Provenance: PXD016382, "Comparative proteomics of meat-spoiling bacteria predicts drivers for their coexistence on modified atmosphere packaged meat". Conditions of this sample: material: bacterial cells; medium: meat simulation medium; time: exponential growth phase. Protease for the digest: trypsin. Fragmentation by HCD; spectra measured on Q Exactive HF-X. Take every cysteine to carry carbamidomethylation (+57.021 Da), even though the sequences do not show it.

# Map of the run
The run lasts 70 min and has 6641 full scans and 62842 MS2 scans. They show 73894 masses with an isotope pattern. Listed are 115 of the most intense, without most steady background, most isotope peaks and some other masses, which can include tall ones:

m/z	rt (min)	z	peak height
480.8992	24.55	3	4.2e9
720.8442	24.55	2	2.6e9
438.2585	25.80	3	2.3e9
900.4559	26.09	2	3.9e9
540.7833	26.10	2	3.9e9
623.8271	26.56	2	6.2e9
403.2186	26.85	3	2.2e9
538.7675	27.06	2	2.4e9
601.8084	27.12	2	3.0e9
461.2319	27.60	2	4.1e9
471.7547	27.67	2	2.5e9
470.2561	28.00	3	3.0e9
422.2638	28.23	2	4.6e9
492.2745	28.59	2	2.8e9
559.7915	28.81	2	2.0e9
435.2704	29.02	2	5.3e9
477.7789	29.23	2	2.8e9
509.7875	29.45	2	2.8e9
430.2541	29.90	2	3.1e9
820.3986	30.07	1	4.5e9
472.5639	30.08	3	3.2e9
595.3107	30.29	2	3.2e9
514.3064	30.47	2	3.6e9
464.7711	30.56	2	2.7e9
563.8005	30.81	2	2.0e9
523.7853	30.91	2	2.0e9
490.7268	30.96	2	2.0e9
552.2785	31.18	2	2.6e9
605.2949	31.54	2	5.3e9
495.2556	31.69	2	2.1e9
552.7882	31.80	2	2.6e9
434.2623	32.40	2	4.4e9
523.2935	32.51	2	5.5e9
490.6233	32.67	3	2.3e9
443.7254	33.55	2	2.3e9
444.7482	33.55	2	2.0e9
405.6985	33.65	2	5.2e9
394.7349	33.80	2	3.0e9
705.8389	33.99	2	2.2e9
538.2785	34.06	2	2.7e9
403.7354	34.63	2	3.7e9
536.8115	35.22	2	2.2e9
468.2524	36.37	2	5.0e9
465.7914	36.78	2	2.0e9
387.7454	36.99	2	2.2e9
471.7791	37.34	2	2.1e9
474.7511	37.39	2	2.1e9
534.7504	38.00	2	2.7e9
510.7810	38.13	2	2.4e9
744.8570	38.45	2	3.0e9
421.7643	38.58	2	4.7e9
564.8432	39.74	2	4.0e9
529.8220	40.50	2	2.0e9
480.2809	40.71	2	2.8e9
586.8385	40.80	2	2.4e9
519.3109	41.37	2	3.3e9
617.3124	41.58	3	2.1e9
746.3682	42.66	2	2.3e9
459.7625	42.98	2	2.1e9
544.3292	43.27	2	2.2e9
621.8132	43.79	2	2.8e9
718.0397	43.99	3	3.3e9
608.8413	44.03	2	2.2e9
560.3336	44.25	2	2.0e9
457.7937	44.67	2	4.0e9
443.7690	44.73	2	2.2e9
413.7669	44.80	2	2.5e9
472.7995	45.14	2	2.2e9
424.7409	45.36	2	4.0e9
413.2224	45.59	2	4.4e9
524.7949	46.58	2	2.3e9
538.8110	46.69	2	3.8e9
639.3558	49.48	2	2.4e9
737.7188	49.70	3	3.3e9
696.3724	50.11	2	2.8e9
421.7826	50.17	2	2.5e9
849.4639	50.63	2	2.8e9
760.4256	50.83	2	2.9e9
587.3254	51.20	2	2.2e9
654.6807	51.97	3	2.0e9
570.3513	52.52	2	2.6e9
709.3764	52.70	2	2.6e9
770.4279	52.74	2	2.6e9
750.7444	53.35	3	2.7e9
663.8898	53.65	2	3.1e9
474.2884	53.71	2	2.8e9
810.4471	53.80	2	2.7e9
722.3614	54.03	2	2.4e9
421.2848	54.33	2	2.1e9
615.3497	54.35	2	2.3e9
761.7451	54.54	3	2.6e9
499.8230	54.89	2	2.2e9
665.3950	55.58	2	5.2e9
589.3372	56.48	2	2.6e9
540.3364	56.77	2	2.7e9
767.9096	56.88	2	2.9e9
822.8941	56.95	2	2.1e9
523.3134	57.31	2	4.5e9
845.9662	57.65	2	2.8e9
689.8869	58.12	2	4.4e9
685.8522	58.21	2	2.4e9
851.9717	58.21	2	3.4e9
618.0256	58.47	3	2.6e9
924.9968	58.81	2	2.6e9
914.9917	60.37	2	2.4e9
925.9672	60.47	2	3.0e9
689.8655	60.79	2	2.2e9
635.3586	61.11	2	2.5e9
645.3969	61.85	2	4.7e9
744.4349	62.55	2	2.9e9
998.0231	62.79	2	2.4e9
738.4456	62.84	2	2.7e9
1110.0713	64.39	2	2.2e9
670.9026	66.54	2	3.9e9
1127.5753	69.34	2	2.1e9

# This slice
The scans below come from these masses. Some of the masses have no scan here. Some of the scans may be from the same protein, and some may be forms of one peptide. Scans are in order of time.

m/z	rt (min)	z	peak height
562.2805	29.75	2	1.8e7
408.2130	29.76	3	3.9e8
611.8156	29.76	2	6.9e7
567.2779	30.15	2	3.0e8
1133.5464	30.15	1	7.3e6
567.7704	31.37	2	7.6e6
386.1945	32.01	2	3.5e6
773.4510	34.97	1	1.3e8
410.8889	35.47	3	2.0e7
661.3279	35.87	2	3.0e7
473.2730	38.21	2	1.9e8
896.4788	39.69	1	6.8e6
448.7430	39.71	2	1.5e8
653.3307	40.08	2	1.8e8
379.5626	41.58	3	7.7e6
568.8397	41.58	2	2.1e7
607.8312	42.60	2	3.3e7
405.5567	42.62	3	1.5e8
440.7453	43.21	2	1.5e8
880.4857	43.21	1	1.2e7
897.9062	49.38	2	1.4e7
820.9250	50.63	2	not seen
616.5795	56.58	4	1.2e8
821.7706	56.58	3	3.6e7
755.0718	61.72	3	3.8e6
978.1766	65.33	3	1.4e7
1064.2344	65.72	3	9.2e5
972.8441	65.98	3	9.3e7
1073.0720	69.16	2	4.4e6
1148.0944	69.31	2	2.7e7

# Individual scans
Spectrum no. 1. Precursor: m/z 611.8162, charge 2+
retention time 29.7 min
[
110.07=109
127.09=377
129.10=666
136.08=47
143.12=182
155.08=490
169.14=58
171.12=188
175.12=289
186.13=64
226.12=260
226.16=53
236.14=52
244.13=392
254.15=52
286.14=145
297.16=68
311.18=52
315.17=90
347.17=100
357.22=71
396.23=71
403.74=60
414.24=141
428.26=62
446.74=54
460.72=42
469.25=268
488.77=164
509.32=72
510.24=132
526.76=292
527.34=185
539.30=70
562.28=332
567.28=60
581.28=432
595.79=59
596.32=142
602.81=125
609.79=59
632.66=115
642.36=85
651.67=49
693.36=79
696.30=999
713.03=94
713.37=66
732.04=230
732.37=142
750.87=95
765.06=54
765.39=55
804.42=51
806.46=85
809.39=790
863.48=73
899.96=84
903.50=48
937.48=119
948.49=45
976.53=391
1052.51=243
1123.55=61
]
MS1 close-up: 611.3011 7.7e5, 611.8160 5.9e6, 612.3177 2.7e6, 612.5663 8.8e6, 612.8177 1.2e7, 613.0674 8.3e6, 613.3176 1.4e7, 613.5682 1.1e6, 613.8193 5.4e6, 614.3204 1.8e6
Annotation: y6 696.30; y7 809.39; y5 581.28; internal-DK 244.13; y10++ 562.28; y9++ 526.76; y1 175.12; y8++ 469.25; y9 1052.51; b2 171.12; a2 143.12; b3 286.14; b4 414.24; y4 510.24; precursor-H2O++ 602.81; y8 937.48; y3 347.17; internal-ADK 315.17; b6 642.36; b5-H2O 509.32; internal-DKI 357.22; b4-H2O 396.23; internal-ADKI 428.26; y10 1123.55; imm. Y 136.08
Match: VADKIDAYGDR
Certainty: 99%

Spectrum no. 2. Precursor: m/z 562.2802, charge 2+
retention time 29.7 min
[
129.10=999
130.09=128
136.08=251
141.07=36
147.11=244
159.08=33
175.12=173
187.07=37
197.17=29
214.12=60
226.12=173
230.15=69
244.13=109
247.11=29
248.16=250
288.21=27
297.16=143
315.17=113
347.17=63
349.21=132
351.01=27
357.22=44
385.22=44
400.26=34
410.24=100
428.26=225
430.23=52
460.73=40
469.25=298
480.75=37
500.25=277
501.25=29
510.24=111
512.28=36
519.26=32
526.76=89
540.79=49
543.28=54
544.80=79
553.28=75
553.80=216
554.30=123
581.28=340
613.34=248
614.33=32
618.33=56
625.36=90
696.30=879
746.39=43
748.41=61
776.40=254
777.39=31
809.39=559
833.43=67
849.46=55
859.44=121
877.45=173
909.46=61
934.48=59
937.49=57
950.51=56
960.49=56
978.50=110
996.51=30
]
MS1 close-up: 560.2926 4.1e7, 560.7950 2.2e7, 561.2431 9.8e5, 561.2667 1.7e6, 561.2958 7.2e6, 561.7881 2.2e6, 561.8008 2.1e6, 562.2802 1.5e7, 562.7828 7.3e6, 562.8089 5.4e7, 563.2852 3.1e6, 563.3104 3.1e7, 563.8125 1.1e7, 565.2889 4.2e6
Compared with scan 1, this peptide measures about 99.07 Da lighter. The two peak together, so the shorter may have broken off the longer in the ion source. Recurring here: scan 1's y3, y4, y5, y6, y7, y8, y8++ and y9++. Shifted by that mass: scan 1's b3 to 187.07 (b2 here), b4 to 315.17 (b3 here), b6 to 543.28 (b5 here).
Annotation: y6 696.30; y7 809.39; y5 581.28; y8++ 469.25; imm. Y 136.08; b4 428.26; y1 175.12; b3-H2O 297.16; b3 315.17; y4 510.24; internal-DK 244.13; b4-H2O 410.24; y9++ 526.76; precursor-H2O++ 553.28; y3 347.17; y8 937.49; b5 543.28; internal-DKI 357.22; y8-NH3++ 460.73; b2 187.07; a4 400.26; a2 159.08; b7 777.39
Match: ADKIDAYGDR
Certainty: 99%

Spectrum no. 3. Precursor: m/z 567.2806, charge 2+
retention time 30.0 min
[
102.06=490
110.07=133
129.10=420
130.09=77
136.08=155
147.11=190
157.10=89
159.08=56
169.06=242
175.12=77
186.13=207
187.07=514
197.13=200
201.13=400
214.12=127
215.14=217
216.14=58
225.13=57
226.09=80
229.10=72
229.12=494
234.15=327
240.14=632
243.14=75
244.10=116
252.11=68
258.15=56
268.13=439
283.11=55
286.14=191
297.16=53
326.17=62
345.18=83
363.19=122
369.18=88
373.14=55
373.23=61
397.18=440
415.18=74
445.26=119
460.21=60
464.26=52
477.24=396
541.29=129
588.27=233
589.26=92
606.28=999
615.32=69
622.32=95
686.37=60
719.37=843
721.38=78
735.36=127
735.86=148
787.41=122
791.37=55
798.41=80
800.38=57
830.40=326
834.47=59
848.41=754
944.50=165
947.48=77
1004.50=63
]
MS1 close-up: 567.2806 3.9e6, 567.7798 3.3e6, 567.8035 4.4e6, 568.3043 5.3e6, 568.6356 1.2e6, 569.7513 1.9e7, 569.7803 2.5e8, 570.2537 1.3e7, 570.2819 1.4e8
Annotation: y5 606.28; y6 719.37; y7 848.41; b2 187.07; internal-VE 229.12; a1 102.06; b4-H2O 397.18; b3-H2O 268.13; y1-H2O 129.10; internal-VE-CO 201.13; y4 477.24; y2 234.15; y7-H2O 830.40; b2-H2O 169.06; y5-H2O 588.27; internal-EI-CO 215.14; b3 286.14; y1 147.11; y3 363.19; internal-EN 244.10; y5-NH3 589.26; internal-GV 157.10; y3-H2O 345.18; internal-EN-H2O 226.09; y1-NH3 130.09; y8 947.48; internal-EI 243.14; b4 415.18; y9 1004.50; y2-H2O 216.14; internal-EI-H2O 225.13; a2 159.08; a3 258.15; internal-ENE 373.14
Match: EGVEIENESK
Certainty: 90%

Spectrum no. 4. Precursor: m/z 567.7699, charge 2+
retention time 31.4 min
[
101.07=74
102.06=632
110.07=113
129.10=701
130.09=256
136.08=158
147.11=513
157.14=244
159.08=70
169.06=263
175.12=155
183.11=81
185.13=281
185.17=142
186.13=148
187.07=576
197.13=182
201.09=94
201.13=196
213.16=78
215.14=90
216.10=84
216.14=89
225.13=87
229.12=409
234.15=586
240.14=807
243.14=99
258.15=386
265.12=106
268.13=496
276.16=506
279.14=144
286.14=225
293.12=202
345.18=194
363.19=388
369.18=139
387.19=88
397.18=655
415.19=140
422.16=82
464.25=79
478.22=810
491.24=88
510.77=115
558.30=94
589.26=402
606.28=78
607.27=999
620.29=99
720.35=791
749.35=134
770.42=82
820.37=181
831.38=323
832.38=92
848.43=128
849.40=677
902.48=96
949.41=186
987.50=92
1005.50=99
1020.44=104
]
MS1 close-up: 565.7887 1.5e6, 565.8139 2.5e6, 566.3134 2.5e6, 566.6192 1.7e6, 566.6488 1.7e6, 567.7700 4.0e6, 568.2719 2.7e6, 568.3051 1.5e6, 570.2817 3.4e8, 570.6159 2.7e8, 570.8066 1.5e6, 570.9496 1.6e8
Relative to scan 3, this peptide measures about 0.98 Da heavier. The peaks in common include scan 3's b2, b3, b4, y1, y2 and y3. Moved by the same mass: that scan's y4 to 478.22, y5 to 607.27, y6 to 720.35, y7 to 849.40.
Annotation: y5 607.27; y4 478.22; y6 720.35; y1-H2O 129.10; y7 849.40; b4-H2O 397.18; a1 102.06; y2 234.15; b2 187.07; y1 147.11; b3-H2O 268.13; internal-VE 229.12; y5-H2O 589.26; y3 363.19; a3 258.15; y7-H2O 831.38; b2-H2O 169.06; y1-NH3 130.09; b3 286.14; internal-VE-CO 201.13; y3-H2O 345.18; b4 415.19; internal-EI 243.14; y7-NH3 832.38; internal-EI-CO 215.14; y2-H2O 216.14; a4 387.19; internal-EI-H2O 225.13; a2 159.08
Match: EGVEIEN[Deamidated]ESK
Certainty: 99%

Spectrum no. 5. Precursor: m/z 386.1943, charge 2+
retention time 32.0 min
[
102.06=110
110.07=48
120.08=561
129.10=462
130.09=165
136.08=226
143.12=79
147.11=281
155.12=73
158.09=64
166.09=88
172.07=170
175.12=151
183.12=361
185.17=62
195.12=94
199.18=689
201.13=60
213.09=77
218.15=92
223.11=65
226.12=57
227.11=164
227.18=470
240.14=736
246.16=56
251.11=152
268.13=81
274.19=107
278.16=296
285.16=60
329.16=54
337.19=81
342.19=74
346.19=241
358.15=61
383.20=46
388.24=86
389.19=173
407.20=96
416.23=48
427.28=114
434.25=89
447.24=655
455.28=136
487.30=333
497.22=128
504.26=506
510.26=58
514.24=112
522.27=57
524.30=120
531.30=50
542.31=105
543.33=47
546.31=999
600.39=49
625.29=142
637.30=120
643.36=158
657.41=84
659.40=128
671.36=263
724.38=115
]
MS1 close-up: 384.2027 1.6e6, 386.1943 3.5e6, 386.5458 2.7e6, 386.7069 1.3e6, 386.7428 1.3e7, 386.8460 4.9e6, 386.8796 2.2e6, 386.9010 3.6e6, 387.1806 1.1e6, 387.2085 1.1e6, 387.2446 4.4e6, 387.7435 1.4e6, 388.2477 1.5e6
Annotation: a3 240.14; y4 504.26; y1-H2O 129.10; y2 278.16; y1 147.11; y3-H2O 389.19; y1-NH3 130.09; b3-NH3 251.11; imm. E 102.06; y3 407.20; b3 268.13; internal-PEM 358.15
Match: GN[Ammonia-loss]IPEMK
Certainty: 30%

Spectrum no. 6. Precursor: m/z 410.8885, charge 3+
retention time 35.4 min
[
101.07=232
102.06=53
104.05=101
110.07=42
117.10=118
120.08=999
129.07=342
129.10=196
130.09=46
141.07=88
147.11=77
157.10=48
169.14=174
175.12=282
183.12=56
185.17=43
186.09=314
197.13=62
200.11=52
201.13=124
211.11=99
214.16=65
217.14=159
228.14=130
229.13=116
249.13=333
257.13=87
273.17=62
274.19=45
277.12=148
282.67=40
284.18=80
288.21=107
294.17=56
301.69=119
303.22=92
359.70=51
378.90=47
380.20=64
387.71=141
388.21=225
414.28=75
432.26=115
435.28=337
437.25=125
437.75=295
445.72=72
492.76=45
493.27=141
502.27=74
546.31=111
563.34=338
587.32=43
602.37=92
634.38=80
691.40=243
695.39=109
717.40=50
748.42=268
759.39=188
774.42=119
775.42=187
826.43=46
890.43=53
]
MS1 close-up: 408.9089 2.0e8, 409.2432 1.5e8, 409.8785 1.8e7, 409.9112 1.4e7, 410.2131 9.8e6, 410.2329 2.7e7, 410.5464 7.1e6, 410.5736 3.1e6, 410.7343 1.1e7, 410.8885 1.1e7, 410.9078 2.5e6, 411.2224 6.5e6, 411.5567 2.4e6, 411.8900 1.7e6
Annotation: imm. Q 101.07; y1-H2O 129.10; y7 759.39; b2 228.14; y7-CH4SO 695.39; imm. M 104.05; b2-NH3 211.11; y2 284.18; y1 147.11; y8++ 445.72; y7++ 380.20; y8 890.43; y1-NH3 130.09; y8-CH4SO 826.43; imm. H 110.07
Match: VQLMGGM[Oxidation]TLHK
Certainty: 90%
Looks chimeric with: AGGAQFLR, charge 2, m/z 410.23; its peaks: b2 129.07; y1 175.12; b3 186.09; b4 257.13; y2 288.21; y3 435.28; y4 563.34; y5 634.38; y6 691.40; y7 748.42

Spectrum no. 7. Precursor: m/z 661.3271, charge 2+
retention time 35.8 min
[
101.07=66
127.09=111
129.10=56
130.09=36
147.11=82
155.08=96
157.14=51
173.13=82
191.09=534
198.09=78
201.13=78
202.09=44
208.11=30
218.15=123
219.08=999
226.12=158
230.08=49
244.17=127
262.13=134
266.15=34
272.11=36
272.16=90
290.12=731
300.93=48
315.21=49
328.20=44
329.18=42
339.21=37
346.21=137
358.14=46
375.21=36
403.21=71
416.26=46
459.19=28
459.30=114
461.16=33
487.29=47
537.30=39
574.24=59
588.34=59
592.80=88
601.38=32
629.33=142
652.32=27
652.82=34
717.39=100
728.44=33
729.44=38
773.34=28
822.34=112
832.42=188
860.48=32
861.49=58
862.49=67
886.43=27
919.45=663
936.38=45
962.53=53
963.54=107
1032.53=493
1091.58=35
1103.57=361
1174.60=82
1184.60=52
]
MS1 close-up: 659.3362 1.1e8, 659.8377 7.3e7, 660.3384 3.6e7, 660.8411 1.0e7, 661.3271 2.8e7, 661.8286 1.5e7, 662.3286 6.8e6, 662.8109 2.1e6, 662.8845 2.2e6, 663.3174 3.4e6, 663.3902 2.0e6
Annotation: b2 219.08; b3 290.12; y8 919.45; a2 191.09; y9 1032.53; y10 1103.57; y7 832.42; b3-CH4SO 226.12; precursor-CH4SO++ 629.33; y3 346.21; a3 262.13; y2 218.15; y4 459.30; y6 717.39; b2-CH4SO 155.08; internal-ALS 272.16; y11 1174.60; y1 147.11; y2-NH3 201.13; b4 403.21; imm. Q 101.07; y5 588.34; y1-H2O 129.10; y3-H2O 328.20; y3-NH3 329.18; b4-CH4SO 339.21; a4 375.21; b3-H2O 272.11; y1-NH3 130.09; precursor-H2O++ M+1 652.82; internal-SDEE 461.16; precursor-H2O++ 652.32
Match: M[Oxidation]AALSDEELQAK
Certainty: 99%

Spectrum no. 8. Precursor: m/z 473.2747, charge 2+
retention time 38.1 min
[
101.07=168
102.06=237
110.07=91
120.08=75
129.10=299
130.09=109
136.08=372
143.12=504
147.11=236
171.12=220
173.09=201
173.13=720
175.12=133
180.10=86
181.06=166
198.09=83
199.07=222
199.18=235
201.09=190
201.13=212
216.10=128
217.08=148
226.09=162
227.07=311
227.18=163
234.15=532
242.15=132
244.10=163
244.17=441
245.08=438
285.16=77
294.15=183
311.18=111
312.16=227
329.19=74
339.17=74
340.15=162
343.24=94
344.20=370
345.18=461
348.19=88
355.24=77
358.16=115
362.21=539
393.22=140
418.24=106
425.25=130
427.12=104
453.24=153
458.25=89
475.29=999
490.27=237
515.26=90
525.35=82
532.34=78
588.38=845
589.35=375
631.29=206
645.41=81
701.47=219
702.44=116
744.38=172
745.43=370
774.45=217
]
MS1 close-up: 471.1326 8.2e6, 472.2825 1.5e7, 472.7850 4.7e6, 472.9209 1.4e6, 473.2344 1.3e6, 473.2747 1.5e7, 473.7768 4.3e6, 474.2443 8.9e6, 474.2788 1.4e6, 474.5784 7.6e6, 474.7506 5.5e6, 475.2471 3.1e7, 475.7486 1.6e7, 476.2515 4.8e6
Annotation: y4 475.29; y5 588.38; y3 362.21; y2 234.15; y3-NH3 345.18; b2 245.08; y3-H2O 344.20; b2-H2O 227.07; y1-H2O 129.10; a1 102.06; y1 147.11; internal-IL-CO 199.18; y6 701.47; imm. Q 101.07; internal-IL 227.18; b3-H2O 340.15; b4-H2O 453.24; a2 217.08; internal-IQ 242.15; internal-QS 216.10; b3 358.16; internal-IQS-H2O 311.18; y1-NH3 130.09; internal-QS-H2O 198.09; internal-LIQ 355.24; internal-IQS 329.19
Match: EDILIQSK
Certainty: 99%

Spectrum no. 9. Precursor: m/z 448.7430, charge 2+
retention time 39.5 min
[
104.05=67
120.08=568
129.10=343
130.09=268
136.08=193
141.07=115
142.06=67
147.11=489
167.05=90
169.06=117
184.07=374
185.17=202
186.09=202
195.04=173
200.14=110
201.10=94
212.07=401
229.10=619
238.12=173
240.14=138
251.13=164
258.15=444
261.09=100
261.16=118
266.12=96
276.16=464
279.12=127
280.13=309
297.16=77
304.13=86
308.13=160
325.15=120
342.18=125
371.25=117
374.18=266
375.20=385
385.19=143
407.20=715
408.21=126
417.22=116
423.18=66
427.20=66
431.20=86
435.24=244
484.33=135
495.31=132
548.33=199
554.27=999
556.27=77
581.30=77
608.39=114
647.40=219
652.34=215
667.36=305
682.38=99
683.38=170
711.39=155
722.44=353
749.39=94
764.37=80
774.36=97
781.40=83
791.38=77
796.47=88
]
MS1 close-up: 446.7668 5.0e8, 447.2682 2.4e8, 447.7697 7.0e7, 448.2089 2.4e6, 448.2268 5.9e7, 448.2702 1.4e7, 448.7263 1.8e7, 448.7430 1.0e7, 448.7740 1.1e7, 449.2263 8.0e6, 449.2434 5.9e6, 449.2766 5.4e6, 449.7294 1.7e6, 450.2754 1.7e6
Annotation: y3 435.24; b2 186.09; y4 548.33; imm. Y 136.08; y5 711.39; b2-NH3 169.06; imm. M 104.05
Match: ANYIM[Oxidation]LR
Certainty: 90%

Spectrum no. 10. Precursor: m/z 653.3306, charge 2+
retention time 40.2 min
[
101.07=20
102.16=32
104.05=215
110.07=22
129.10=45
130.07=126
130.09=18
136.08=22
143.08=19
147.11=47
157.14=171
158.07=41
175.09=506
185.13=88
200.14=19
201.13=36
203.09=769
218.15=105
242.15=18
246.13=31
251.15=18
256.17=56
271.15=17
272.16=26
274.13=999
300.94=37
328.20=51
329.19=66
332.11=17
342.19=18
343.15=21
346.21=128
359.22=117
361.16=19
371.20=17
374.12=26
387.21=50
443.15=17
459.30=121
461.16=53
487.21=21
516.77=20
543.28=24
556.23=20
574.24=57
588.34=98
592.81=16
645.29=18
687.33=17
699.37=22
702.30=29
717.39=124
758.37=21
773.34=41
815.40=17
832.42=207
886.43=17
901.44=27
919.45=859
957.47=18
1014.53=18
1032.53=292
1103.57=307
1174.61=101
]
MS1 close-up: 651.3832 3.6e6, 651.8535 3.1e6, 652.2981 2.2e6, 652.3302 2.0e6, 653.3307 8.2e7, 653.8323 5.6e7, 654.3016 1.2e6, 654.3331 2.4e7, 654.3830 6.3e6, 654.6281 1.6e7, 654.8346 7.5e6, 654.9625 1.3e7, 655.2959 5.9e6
Against scan 7, the neutral mass is about 15.99 Da lighter. Shared peaks include that scan's y4, y5, y6, y7, y8, y9, y10 and y11. Shifted by that mass: that scan's b2 to 203.09, b3 to 274.13, b4 to 387.21.
Annotation: b3 274.13; y8 919.45; b2 203.09; a2 175.09; y10 1103.57; y9 1032.53; imm. M 104.05; y7 832.42; internal-AL-CO 157.14; y3 346.21; y6 717.39; y4 459.30; a4 359.22; y2 218.15; y11 1174.61; y5 588.34; internal-AL 185.13; y3-NH3 329.19; internal-AAL 256.17; internal-SDEE 461.16; y3-H2O 328.20; b4 387.21; y1 147.11; y1-H2O 129.10; y2-NH3 201.13; a3 246.13; y8-H2O 901.44; internal-DEE 374.12; internal-ALS 272.16; y10-H2O++ 543.28; y6-H2O 699.37; internal-DEEL 487.21; y9++ 516.77; imm. Q 101.07; internal-AA 143.08; y2-H2O 200.14; y9-H2O 1014.53; y1-NH3 130.09; internal-LQ 242.15; internal-SDE 332.11; internal-ELQ 371.20
Match: MAALSDEELQAK
Certainty: 99%

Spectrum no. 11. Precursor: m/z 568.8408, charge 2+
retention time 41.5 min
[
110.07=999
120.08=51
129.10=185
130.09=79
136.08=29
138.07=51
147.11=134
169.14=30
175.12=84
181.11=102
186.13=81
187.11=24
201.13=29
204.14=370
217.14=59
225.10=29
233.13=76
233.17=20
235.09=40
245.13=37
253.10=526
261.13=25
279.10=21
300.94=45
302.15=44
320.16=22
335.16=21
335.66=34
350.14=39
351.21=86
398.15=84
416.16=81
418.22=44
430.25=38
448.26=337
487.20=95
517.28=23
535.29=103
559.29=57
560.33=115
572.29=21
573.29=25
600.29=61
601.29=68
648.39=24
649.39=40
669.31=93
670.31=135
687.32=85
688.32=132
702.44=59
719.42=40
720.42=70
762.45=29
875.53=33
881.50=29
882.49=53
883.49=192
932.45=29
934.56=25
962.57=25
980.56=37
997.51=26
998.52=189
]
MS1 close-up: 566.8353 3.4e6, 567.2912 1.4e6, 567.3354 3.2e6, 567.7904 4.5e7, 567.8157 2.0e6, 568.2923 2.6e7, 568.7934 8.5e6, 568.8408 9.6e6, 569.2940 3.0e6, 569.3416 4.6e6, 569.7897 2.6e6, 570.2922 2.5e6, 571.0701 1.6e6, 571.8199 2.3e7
Annotation: precursor-NH3++ 560.33; y1 175.12; b6 702.44; y3-NH3 418.22; y8 980.56; y7 881.50; imm. Y 136.08
Match: RVLGLYPYR
Certainty: 90%

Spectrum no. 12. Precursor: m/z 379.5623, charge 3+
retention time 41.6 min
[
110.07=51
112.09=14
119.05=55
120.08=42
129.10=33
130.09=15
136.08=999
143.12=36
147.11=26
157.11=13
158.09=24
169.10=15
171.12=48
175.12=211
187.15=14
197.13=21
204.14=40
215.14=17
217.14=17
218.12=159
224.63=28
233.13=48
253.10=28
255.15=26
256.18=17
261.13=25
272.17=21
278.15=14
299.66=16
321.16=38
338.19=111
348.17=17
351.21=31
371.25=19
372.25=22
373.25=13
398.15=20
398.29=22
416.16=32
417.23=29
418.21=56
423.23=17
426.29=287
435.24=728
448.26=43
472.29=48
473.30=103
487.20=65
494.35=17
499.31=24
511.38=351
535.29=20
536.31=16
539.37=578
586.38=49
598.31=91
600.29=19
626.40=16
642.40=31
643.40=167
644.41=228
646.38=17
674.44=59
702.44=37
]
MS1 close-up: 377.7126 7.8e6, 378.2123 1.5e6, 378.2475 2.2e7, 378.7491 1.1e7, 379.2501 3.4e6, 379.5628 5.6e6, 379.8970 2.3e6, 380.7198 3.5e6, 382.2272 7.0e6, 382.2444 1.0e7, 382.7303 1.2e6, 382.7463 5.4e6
Annotation: imm. Y 136.08; y3 435.24; b5 539.37; a5 511.38; b4 426.29; y1 175.12; y3++ 218.12; y2 338.19; y4 598.31; a6 674.44; y3-NH3 418.21; internal-LG 171.12; internal-YP-CO 233.13; b2-NH3++ 120.08; y2-NH3 321.16; b6 702.44; internal-LG-CO 143.12; y3-H2O 417.23; internal-YP 261.13; y1-NH3 158.09; a4 398.29; b2 256.18; y4++ 299.66; imm. R-NH3 112.09; y1-H2O 157.11
Match: RVLGLYPYR
Certainty: 99%

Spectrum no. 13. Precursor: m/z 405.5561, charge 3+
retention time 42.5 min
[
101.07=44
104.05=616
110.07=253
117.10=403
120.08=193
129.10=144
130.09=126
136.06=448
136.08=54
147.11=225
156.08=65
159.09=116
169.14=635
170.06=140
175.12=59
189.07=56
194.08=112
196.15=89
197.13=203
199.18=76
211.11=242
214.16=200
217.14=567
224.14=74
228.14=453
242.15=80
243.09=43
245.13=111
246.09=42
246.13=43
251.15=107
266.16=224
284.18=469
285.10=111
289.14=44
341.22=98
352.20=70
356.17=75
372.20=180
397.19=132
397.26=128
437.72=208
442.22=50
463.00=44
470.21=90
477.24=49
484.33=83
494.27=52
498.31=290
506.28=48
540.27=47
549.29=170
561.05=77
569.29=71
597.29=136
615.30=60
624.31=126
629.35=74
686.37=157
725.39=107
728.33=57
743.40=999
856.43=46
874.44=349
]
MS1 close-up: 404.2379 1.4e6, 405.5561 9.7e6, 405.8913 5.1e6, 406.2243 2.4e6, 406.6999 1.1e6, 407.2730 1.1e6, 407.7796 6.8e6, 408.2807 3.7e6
Compared with scan 6, this peptide measures about 16.00 Da lighter. Recurring here: that scan's b2, y1 and y2. Shifted by that mass, divided by the ion's charge: scan 6's y7 to 743.40, y7++ to 372.20, y8 to 874.44, y8++ to 437.72.
Annotation: y7 743.40; imm. M 104.05; internal-LM-CO 217.14; y2 284.18; b2 228.14; y8 874.44; y4 498.31; imm. H 110.07; b2-NH3 211.11; y1 147.11; y2-H2O 266.16; y8++ 437.72; internal-QL-CO 214.16; y7++ 372.20; y10-H2O++ 549.29; y6 686.37; y1-H2O 129.10; y3 397.26; y1-NH3 130.09; internal-LM 245.13; internal-LH 251.15; y7-H2O 725.39; b3 341.22; internal-QL 242.15; y5 629.35; internal-TLH 352.20; internal-MG 189.07; y9++ 494.27; y8-H2O 856.43; imm. Q 101.07; internal-MGG 246.09
Match: VQLMGGMTLHK
Certainty: 99%

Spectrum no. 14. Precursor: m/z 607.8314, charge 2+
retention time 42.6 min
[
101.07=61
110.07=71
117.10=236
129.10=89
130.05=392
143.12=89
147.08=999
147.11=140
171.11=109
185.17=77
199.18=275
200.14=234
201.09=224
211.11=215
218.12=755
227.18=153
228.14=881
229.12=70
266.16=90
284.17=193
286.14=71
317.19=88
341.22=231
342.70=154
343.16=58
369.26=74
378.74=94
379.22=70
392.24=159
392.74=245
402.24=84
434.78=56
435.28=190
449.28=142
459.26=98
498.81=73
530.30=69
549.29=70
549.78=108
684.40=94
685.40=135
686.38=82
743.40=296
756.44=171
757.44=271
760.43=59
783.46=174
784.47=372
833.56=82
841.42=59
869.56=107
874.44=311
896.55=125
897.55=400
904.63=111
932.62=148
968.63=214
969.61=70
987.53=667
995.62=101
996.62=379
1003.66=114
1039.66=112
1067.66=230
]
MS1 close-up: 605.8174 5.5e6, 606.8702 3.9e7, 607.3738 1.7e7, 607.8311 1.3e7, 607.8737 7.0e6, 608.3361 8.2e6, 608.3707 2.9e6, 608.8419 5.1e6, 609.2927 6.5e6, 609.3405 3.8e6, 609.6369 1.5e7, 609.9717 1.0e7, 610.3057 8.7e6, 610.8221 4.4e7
Same neutral mass as scan 13, in a different charge state and at about the same time. Shared peaks include scan 13's b2, b3, y1, y2, y6, y7 and y8.
Annotation: b2 228.14; y9 987.53; y8 874.44; y7 743.40; a2 200.14; b3 341.22; b2-NH3 211.11; y2 284.17; y1 147.11; y10-NH3++ 549.78; y2-H2O 266.16; y1-H2O 129.10; y6 686.38; imm. H 110.07; y10-H2O++ 549.29; imm. Q 101.07
Match: VQLMGGMTLHK
Certainty: 99%

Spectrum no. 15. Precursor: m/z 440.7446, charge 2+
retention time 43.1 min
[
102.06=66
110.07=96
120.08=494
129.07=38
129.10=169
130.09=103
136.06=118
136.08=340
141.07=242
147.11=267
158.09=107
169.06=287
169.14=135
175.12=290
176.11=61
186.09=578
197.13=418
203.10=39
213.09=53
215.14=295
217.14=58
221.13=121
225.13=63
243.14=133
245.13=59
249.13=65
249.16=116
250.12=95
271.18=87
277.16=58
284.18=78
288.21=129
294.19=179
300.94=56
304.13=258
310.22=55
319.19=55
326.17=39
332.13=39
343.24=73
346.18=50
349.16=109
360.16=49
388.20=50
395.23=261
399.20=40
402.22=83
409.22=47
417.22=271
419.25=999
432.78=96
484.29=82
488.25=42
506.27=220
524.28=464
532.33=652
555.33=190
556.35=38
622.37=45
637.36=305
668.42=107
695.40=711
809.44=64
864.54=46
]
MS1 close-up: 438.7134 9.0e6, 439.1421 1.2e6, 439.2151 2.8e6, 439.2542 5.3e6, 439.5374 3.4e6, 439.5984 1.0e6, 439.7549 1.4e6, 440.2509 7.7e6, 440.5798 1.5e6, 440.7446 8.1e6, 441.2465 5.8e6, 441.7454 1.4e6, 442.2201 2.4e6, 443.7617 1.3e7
Compared with scan 9, this peptide measures about 16.00 Da lighter. Recurring here: that scan's b2. Moved by the same mass: scan 9's y3 to 419.25, y4 to 532.33, y5 to 695.40.
Annotation: y3 419.25; y5 695.40; y4 532.33; b2 186.09; imm. Y 136.08; y1 175.12; b2-NH3 169.06; y2 288.21; internal-YI-CO 249.16; b3 349.16; a2 158.09; y2-NH3 271.18; y3-NH3 402.22; y6 809.44; internal-IM 245.13; internal-YI 277.16; internal-IM-CO 217.14; b3-NH3 332.13
Match: ANYIMLR
Certainty: 99%

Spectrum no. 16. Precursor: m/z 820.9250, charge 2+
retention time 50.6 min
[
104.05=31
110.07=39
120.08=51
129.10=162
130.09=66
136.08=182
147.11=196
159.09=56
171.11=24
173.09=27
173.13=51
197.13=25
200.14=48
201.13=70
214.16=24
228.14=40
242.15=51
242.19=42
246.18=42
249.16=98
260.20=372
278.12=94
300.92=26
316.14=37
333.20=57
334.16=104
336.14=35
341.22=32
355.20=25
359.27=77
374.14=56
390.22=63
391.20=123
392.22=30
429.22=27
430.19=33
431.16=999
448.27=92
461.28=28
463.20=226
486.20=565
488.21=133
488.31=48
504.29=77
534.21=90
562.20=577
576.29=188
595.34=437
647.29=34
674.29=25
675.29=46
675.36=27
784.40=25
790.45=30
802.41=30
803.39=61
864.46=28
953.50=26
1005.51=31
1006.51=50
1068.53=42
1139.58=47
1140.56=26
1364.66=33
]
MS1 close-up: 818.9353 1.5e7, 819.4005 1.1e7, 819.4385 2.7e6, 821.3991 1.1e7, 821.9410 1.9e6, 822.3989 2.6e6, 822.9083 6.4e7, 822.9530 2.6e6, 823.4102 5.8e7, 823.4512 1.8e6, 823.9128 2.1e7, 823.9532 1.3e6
Annotation: y1 147.11; y5 576.29; imm. Y 136.08; y1-H2O 129.10; b2 201.13; y1-NH3 130.09; a2 173.13; y10 1139.58; y9 1068.53; y7 790.45; y4 461.28; y8 953.50; b4-H2O 355.20
Match: SLTAEADYTIDVQSK
Certainty: 60%

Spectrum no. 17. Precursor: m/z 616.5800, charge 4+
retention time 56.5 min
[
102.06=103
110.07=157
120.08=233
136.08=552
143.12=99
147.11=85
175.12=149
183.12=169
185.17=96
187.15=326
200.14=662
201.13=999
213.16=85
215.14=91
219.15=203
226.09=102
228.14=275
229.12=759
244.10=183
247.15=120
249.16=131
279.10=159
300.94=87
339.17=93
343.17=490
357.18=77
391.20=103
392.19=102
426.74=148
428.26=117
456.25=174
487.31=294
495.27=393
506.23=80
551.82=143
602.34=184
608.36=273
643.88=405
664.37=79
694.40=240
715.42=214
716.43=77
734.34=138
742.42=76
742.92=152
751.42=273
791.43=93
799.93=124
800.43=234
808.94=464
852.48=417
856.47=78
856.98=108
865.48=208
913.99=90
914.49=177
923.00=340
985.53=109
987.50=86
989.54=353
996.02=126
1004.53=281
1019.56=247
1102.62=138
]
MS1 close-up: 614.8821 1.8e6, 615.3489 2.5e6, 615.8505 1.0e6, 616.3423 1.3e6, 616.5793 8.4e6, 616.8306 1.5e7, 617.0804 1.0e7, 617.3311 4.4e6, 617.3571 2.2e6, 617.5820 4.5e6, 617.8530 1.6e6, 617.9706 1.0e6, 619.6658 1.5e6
Annotation: a2 201.13; b2 229.12; internal-NL-CO 200.14; imm. Y 136.08; b3 343.17; y14++ 808.94; y7 852.48; y11++ 643.88; y8++ 495.27; y8 989.54; y16++ 923.00; y4 487.31; y17++ 1004.53; internal-NL 228.14; y13++ 751.42; y10++ 608.36; y12++ 694.40; y14-NH3++ 800.43; y6 715.42; y15++ 865.48; y5 602.34; internal-EN 244.10; y16-NH3++ 914.49; b4 456.25; internal-YD 279.10; imm. H 110.07; y13-NH3++ 742.92; y1 175.12; y7++ 426.74; y9++ 551.82; y9 1102.62; b6 734.34; y17-NH3++ 996.02; y14-H2O++ 799.93; a4 428.26; y15-NH3++ 856.98; imm. E 102.06; internal-NLY 391.20; internal-LYD 392.19; internal-EN-H2O 226.09; internal-ENL-H2O 339.17; y16-H2O++ 913.99; internal-NLYD 506.23; internal-ENL 357.18; y13-H2O++ 742.42
Match: VENLYDIDNTALIHHIDQALR
Certainty: 99%

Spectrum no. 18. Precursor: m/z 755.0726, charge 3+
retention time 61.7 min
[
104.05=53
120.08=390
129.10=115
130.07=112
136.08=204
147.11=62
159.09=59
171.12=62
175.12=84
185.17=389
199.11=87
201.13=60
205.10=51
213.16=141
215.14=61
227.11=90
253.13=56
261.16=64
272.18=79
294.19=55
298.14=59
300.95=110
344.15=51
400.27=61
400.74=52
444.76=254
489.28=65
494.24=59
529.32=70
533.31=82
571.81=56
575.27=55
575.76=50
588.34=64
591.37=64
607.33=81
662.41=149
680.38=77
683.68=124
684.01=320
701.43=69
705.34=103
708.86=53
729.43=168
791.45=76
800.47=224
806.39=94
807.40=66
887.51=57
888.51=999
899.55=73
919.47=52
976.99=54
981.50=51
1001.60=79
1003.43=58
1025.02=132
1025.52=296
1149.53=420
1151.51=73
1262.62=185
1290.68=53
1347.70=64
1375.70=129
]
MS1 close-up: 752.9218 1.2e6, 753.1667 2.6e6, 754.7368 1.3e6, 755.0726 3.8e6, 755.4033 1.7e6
Annotation: y8 888.51; b10 1149.53; imm. F 120.08; y8++ 444.76; imm. Y 136.08; b11 1262.62; y6 662.41; b12 1375.70; b6 705.34; b7 806.39; internal-PE 227.11; internal-PE-CO 199.11; y1 175.12; y9 1001.60; y7 791.45; a12 1347.70; y5 591.37; internal-AV 171.12; internal-TL 215.14; internal-PEA 298.14; b10++ 575.27; b8 919.47; internal-LDD 344.15
Match: RYQAGETLDDLLPEAFAVVR
Certainty: 99%

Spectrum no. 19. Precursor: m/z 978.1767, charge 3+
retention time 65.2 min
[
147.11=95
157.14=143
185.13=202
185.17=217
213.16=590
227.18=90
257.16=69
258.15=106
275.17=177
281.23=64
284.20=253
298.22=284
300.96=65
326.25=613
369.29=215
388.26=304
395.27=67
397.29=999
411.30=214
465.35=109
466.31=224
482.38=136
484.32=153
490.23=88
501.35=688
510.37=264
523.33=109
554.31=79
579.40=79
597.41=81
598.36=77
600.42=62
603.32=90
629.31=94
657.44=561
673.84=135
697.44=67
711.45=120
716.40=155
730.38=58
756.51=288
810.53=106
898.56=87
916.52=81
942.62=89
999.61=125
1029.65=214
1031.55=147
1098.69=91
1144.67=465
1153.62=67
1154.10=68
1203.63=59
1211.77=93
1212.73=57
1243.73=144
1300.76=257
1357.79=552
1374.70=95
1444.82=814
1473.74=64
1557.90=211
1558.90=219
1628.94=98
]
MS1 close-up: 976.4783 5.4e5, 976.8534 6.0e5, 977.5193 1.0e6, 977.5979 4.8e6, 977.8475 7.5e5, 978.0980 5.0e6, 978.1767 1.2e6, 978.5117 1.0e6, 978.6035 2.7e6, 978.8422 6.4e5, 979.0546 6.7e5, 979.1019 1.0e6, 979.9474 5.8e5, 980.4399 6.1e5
Annotation: y6 716.40; y9 1031.55; b11++ 673.84; y12 1374.70; b10-H2O++ 629.31; y5 603.32; y4 490.23; y8 916.52; y13 1473.74; b12++ 730.38
Match: EQM[Oxidation]VQRPLNYAIVDEVDSILIDEAR
Certainty: 90%

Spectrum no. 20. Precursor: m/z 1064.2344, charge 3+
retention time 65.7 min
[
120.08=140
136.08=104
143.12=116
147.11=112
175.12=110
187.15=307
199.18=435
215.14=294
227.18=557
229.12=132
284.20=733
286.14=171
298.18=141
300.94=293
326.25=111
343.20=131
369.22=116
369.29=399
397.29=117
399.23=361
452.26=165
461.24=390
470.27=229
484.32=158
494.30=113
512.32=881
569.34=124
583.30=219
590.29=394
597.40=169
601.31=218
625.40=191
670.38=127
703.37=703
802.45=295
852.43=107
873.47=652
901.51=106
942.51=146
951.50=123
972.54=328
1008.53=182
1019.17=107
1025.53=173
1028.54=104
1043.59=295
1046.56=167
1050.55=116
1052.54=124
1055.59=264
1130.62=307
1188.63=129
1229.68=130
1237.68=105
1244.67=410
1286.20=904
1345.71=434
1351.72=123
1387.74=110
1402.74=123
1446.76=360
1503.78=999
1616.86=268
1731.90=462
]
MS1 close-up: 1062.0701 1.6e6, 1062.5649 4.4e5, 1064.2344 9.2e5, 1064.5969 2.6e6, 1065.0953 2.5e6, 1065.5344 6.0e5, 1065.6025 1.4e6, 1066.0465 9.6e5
Annotation: a2 187.15; b2 215.14; b5-H2O 470.27; b6-H2O 601.31; b3-H2O 298.18; y22++ 1188.63; y9 1052.54; y8 951.50; y26++ 1402.74; b4-H2O 369.22; y20++ 1050.55; y12 1387.74; y1 175.12; y7 852.43; imm. Y 136.08
Match: TLTATMPVYLN[Deamidated]ALAGEGVHVVTVNEYLASR
Certainty: 70%
Also possible: TLTATMPVYLNALAGEGVHVVTVNEYLASR via the M+1 peak (10%)
The 1 Da shift has two readings: isotope or deamidation.

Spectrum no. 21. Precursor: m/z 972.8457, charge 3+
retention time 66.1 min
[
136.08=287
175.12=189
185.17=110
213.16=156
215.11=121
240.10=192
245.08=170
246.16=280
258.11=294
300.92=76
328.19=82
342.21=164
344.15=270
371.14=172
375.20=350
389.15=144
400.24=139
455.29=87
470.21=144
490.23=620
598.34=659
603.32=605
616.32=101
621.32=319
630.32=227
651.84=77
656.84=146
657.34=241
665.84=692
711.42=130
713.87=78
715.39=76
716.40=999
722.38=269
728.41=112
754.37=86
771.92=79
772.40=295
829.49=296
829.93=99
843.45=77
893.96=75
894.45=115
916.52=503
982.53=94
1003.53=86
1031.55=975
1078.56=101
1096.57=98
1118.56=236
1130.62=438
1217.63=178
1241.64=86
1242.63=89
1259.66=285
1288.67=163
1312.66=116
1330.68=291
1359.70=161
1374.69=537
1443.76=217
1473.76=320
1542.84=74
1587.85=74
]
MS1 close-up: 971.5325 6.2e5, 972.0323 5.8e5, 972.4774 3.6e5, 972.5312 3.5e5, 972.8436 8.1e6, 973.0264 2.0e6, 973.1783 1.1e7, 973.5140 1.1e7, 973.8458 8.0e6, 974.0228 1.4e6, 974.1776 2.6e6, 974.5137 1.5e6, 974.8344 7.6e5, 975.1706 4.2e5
Relative to scan 19, the neutral mass is about 15.99 Da lighter. Recurring here: scan 19's y4, y5, y6, y8, y9, y12 and y13. Moved by the same mass, divided by the ion's charge: scan 19's b11++ to 665.84, b12++ to 722.38.
Annotation: y6 716.40; y9 1031.55; b11++ 665.84; y4 490.23; y5 603.32; y12 1374.69; y8 916.52; y10 1130.62; y3 375.20; y13 1473.76; b10-H2O++ 621.32; y7 829.49; b2 258.11; b11 1330.68; imm. Y 136.08; y11 1259.66; y2 246.16; internal-VDE 344.15; b12++ 722.38; b10++ 630.32; b12 1443.76; b2-H2O 240.10; y1 175.12; b3-H2O 371.14; internal-DE 245.08; b11-H2O++ 656.84; b3 389.15; b4-H2O 470.21; internal-VD 215.11; b11-H2O 1312.66; b15++ M+1 894.45; b9-H2O 1078.56; b9 1096.57; b8 982.53; y11-NH3 1242.63; b6-H2O 754.37; internal-IVD 328.19; b13++ 771.92; b12-NH3++ 713.87; b15++ 893.96; b13 1542.84
Match: EQMVQRPLNYAIVDEVDSILIDEAR
Certainty: 99%
Looks chimeric with: VLELMAAVDEYIPTPQR, charge 2, m/z 973.02; its peaks: b2 213.16; b3 342.21; y3 400.24; b4 455.29; y5 598.34; y6 711.42; b7 728.41; y8 1003.53; y9 1118.56; y10 1217.63; y11 1288.67; y12 1359.70

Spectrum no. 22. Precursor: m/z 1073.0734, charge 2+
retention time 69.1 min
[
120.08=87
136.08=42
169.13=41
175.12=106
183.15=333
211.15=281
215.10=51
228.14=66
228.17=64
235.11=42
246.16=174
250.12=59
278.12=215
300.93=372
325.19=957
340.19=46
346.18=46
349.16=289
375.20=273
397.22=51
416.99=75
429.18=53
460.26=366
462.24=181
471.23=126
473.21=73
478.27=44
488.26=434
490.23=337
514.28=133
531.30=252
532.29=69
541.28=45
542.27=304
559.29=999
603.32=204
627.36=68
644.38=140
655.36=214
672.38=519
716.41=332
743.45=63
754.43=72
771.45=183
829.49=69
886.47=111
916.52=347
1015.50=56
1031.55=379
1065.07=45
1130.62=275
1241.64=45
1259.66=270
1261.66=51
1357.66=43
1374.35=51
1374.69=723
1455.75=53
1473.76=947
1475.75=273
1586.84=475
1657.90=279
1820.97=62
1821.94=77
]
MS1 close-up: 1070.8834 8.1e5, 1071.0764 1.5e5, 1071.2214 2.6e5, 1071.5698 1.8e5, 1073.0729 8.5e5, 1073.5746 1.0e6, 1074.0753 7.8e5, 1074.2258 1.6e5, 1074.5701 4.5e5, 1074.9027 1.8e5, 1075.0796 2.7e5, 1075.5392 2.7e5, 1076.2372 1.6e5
Compared with scan 21, this peptide measures about 771.38 Da lighter. Shared peaks include scan 21's y6, y7, y8, y9, y10, y11, y12 and y13. Shifted by that mass: scan 21's b8 to 211.15 (b2 here), b9 to 325.19 (b3 here), b11 to 559.29 (b5 here), b12 to 672.38 (b6 here), b13 to 771.45 (b7 here).
Annotation: b5 559.29; b3 325.19; y13 1473.76; y12 1374.69; b6 672.38; y14 1586.84; b4 488.26; y9 1031.55; a4 460.26; y8 916.52; y4 490.23; a2 183.15; y6 716.41; b5-NH3 542.27; internal-NYA 349.16; b2 211.15; y15 1657.90; y10 1130.62; y3 375.20; y11 1259.66; a5 531.30; internal-NY 278.12; b6-NH3 655.36; y5 603.32; b7 771.45; internal-LNYA 462.24; y2 246.16; a6 644.38; b4-NH3 471.23; b8 886.47; y1 175.12; y4-NH3 473.21; b7-NH3 754.43; y7 829.49; internal-LN 228.14; y16 1820.97; internal-NY-CO 250.12; y13-H2O 1455.75; internal-VD 215.10; b5-H2O 541.28; y12-NH3 1357.66; imm. Y 136.08; internal-YA 235.11
Match: PLNYAIVDEVDSILIDEAR
Certainty: 99%

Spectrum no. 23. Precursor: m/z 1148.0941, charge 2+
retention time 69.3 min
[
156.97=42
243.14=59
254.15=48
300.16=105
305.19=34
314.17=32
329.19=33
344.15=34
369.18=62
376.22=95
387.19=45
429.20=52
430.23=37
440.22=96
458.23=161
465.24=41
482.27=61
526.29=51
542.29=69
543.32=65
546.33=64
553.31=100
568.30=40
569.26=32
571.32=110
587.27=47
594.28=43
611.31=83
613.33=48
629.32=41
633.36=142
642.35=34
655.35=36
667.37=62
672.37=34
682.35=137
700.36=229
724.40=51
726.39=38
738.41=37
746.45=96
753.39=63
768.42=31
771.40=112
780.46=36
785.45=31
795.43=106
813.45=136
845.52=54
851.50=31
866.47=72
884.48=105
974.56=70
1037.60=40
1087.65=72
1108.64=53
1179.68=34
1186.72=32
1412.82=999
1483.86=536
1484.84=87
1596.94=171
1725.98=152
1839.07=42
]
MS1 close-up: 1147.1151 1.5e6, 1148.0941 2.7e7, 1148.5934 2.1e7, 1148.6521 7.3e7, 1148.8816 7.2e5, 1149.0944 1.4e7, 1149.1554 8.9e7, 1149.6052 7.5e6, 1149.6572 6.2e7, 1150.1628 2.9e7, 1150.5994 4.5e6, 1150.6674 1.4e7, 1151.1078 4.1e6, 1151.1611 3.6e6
Annotation: b3 344.15
Match: DIDYVVQEGEVLIVDQFTGR
Certainty: 45%
Also possible: LADENLIPDAYENLYGQTKK (5%)
Different peptides fit this precursor.

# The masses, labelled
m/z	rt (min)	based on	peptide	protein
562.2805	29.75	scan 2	ADKIDAYGDR	secA
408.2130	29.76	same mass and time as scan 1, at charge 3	VADKIDAYGDR	secA
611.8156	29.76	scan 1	VADKIDAYGDR	secA
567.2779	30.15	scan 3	EGVEIENESK	secA
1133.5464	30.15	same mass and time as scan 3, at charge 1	EGVEIENESK	secA
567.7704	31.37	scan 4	EGVEIEN[Deamidated]ESK	secA
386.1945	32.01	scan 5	GN[Ammonia-loss]IPEMK (only a guess)	secA, if the peptide is right
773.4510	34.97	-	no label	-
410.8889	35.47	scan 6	VQLMGGM[Oxidation]TLHK	secA
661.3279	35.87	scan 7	M[Oxidation]AALSDEELQAK	secA
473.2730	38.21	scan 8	EDILIQSK	a variant or close relative of secA
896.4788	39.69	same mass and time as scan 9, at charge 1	ANYIM[Oxidation]LR	secA
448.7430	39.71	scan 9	ANYIM[Oxidation]LR	secA
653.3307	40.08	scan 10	MAALSDEELQAK	secA
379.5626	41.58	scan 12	RVLGLYPYR	secA
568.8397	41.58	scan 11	RVLGLYPYR	secA
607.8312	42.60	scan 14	VQLMGGMTLHK	secA
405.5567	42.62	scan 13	VQLMGGMTLHK	secA
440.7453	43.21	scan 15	ANYIMLR	secA
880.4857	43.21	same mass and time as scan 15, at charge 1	ANYIMLR	secA
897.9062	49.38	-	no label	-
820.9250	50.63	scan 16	SLTAEADYTIDVQSK (uncertain)	secA, if the peptide is right
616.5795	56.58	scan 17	VENLYDIDNTALIHHIDQALR	secA
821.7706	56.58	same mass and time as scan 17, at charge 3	VENLYDIDNTALIHHIDQALR	secA
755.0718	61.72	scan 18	RYQAGETLDDLLPEAFAVVR	secA
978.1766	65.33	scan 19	EQM[Oxidation]VQRPLNYAIVDEVDSILIDEAR	secA
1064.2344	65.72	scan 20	TLTATMPVYLN[Deamidated]ALAGEGVHVVTVNEYLASR (uncertain)	secA, if the peptide is right
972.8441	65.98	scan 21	EQMVQRPLNYAIVDEVDSILIDEAR	secA
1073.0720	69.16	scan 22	PLNYAIVDEVDSILIDEAR	secA
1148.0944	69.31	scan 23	DIDYVVQEGEVLIVDQFTGR (only a guess)	secA, if the peptide is right

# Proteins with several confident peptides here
- Scans 1, 2, 3, 4, 6, 7, 8, 9, 10, 11, 12, 13, 14, 15, 17, 18, 19, 21 and 22: 12 peptides of Protein translocase subunit SecA (secA, A0AAW9JZ44) or of its close relatives. Scans 5, 16, 20 and 23 may belong here too.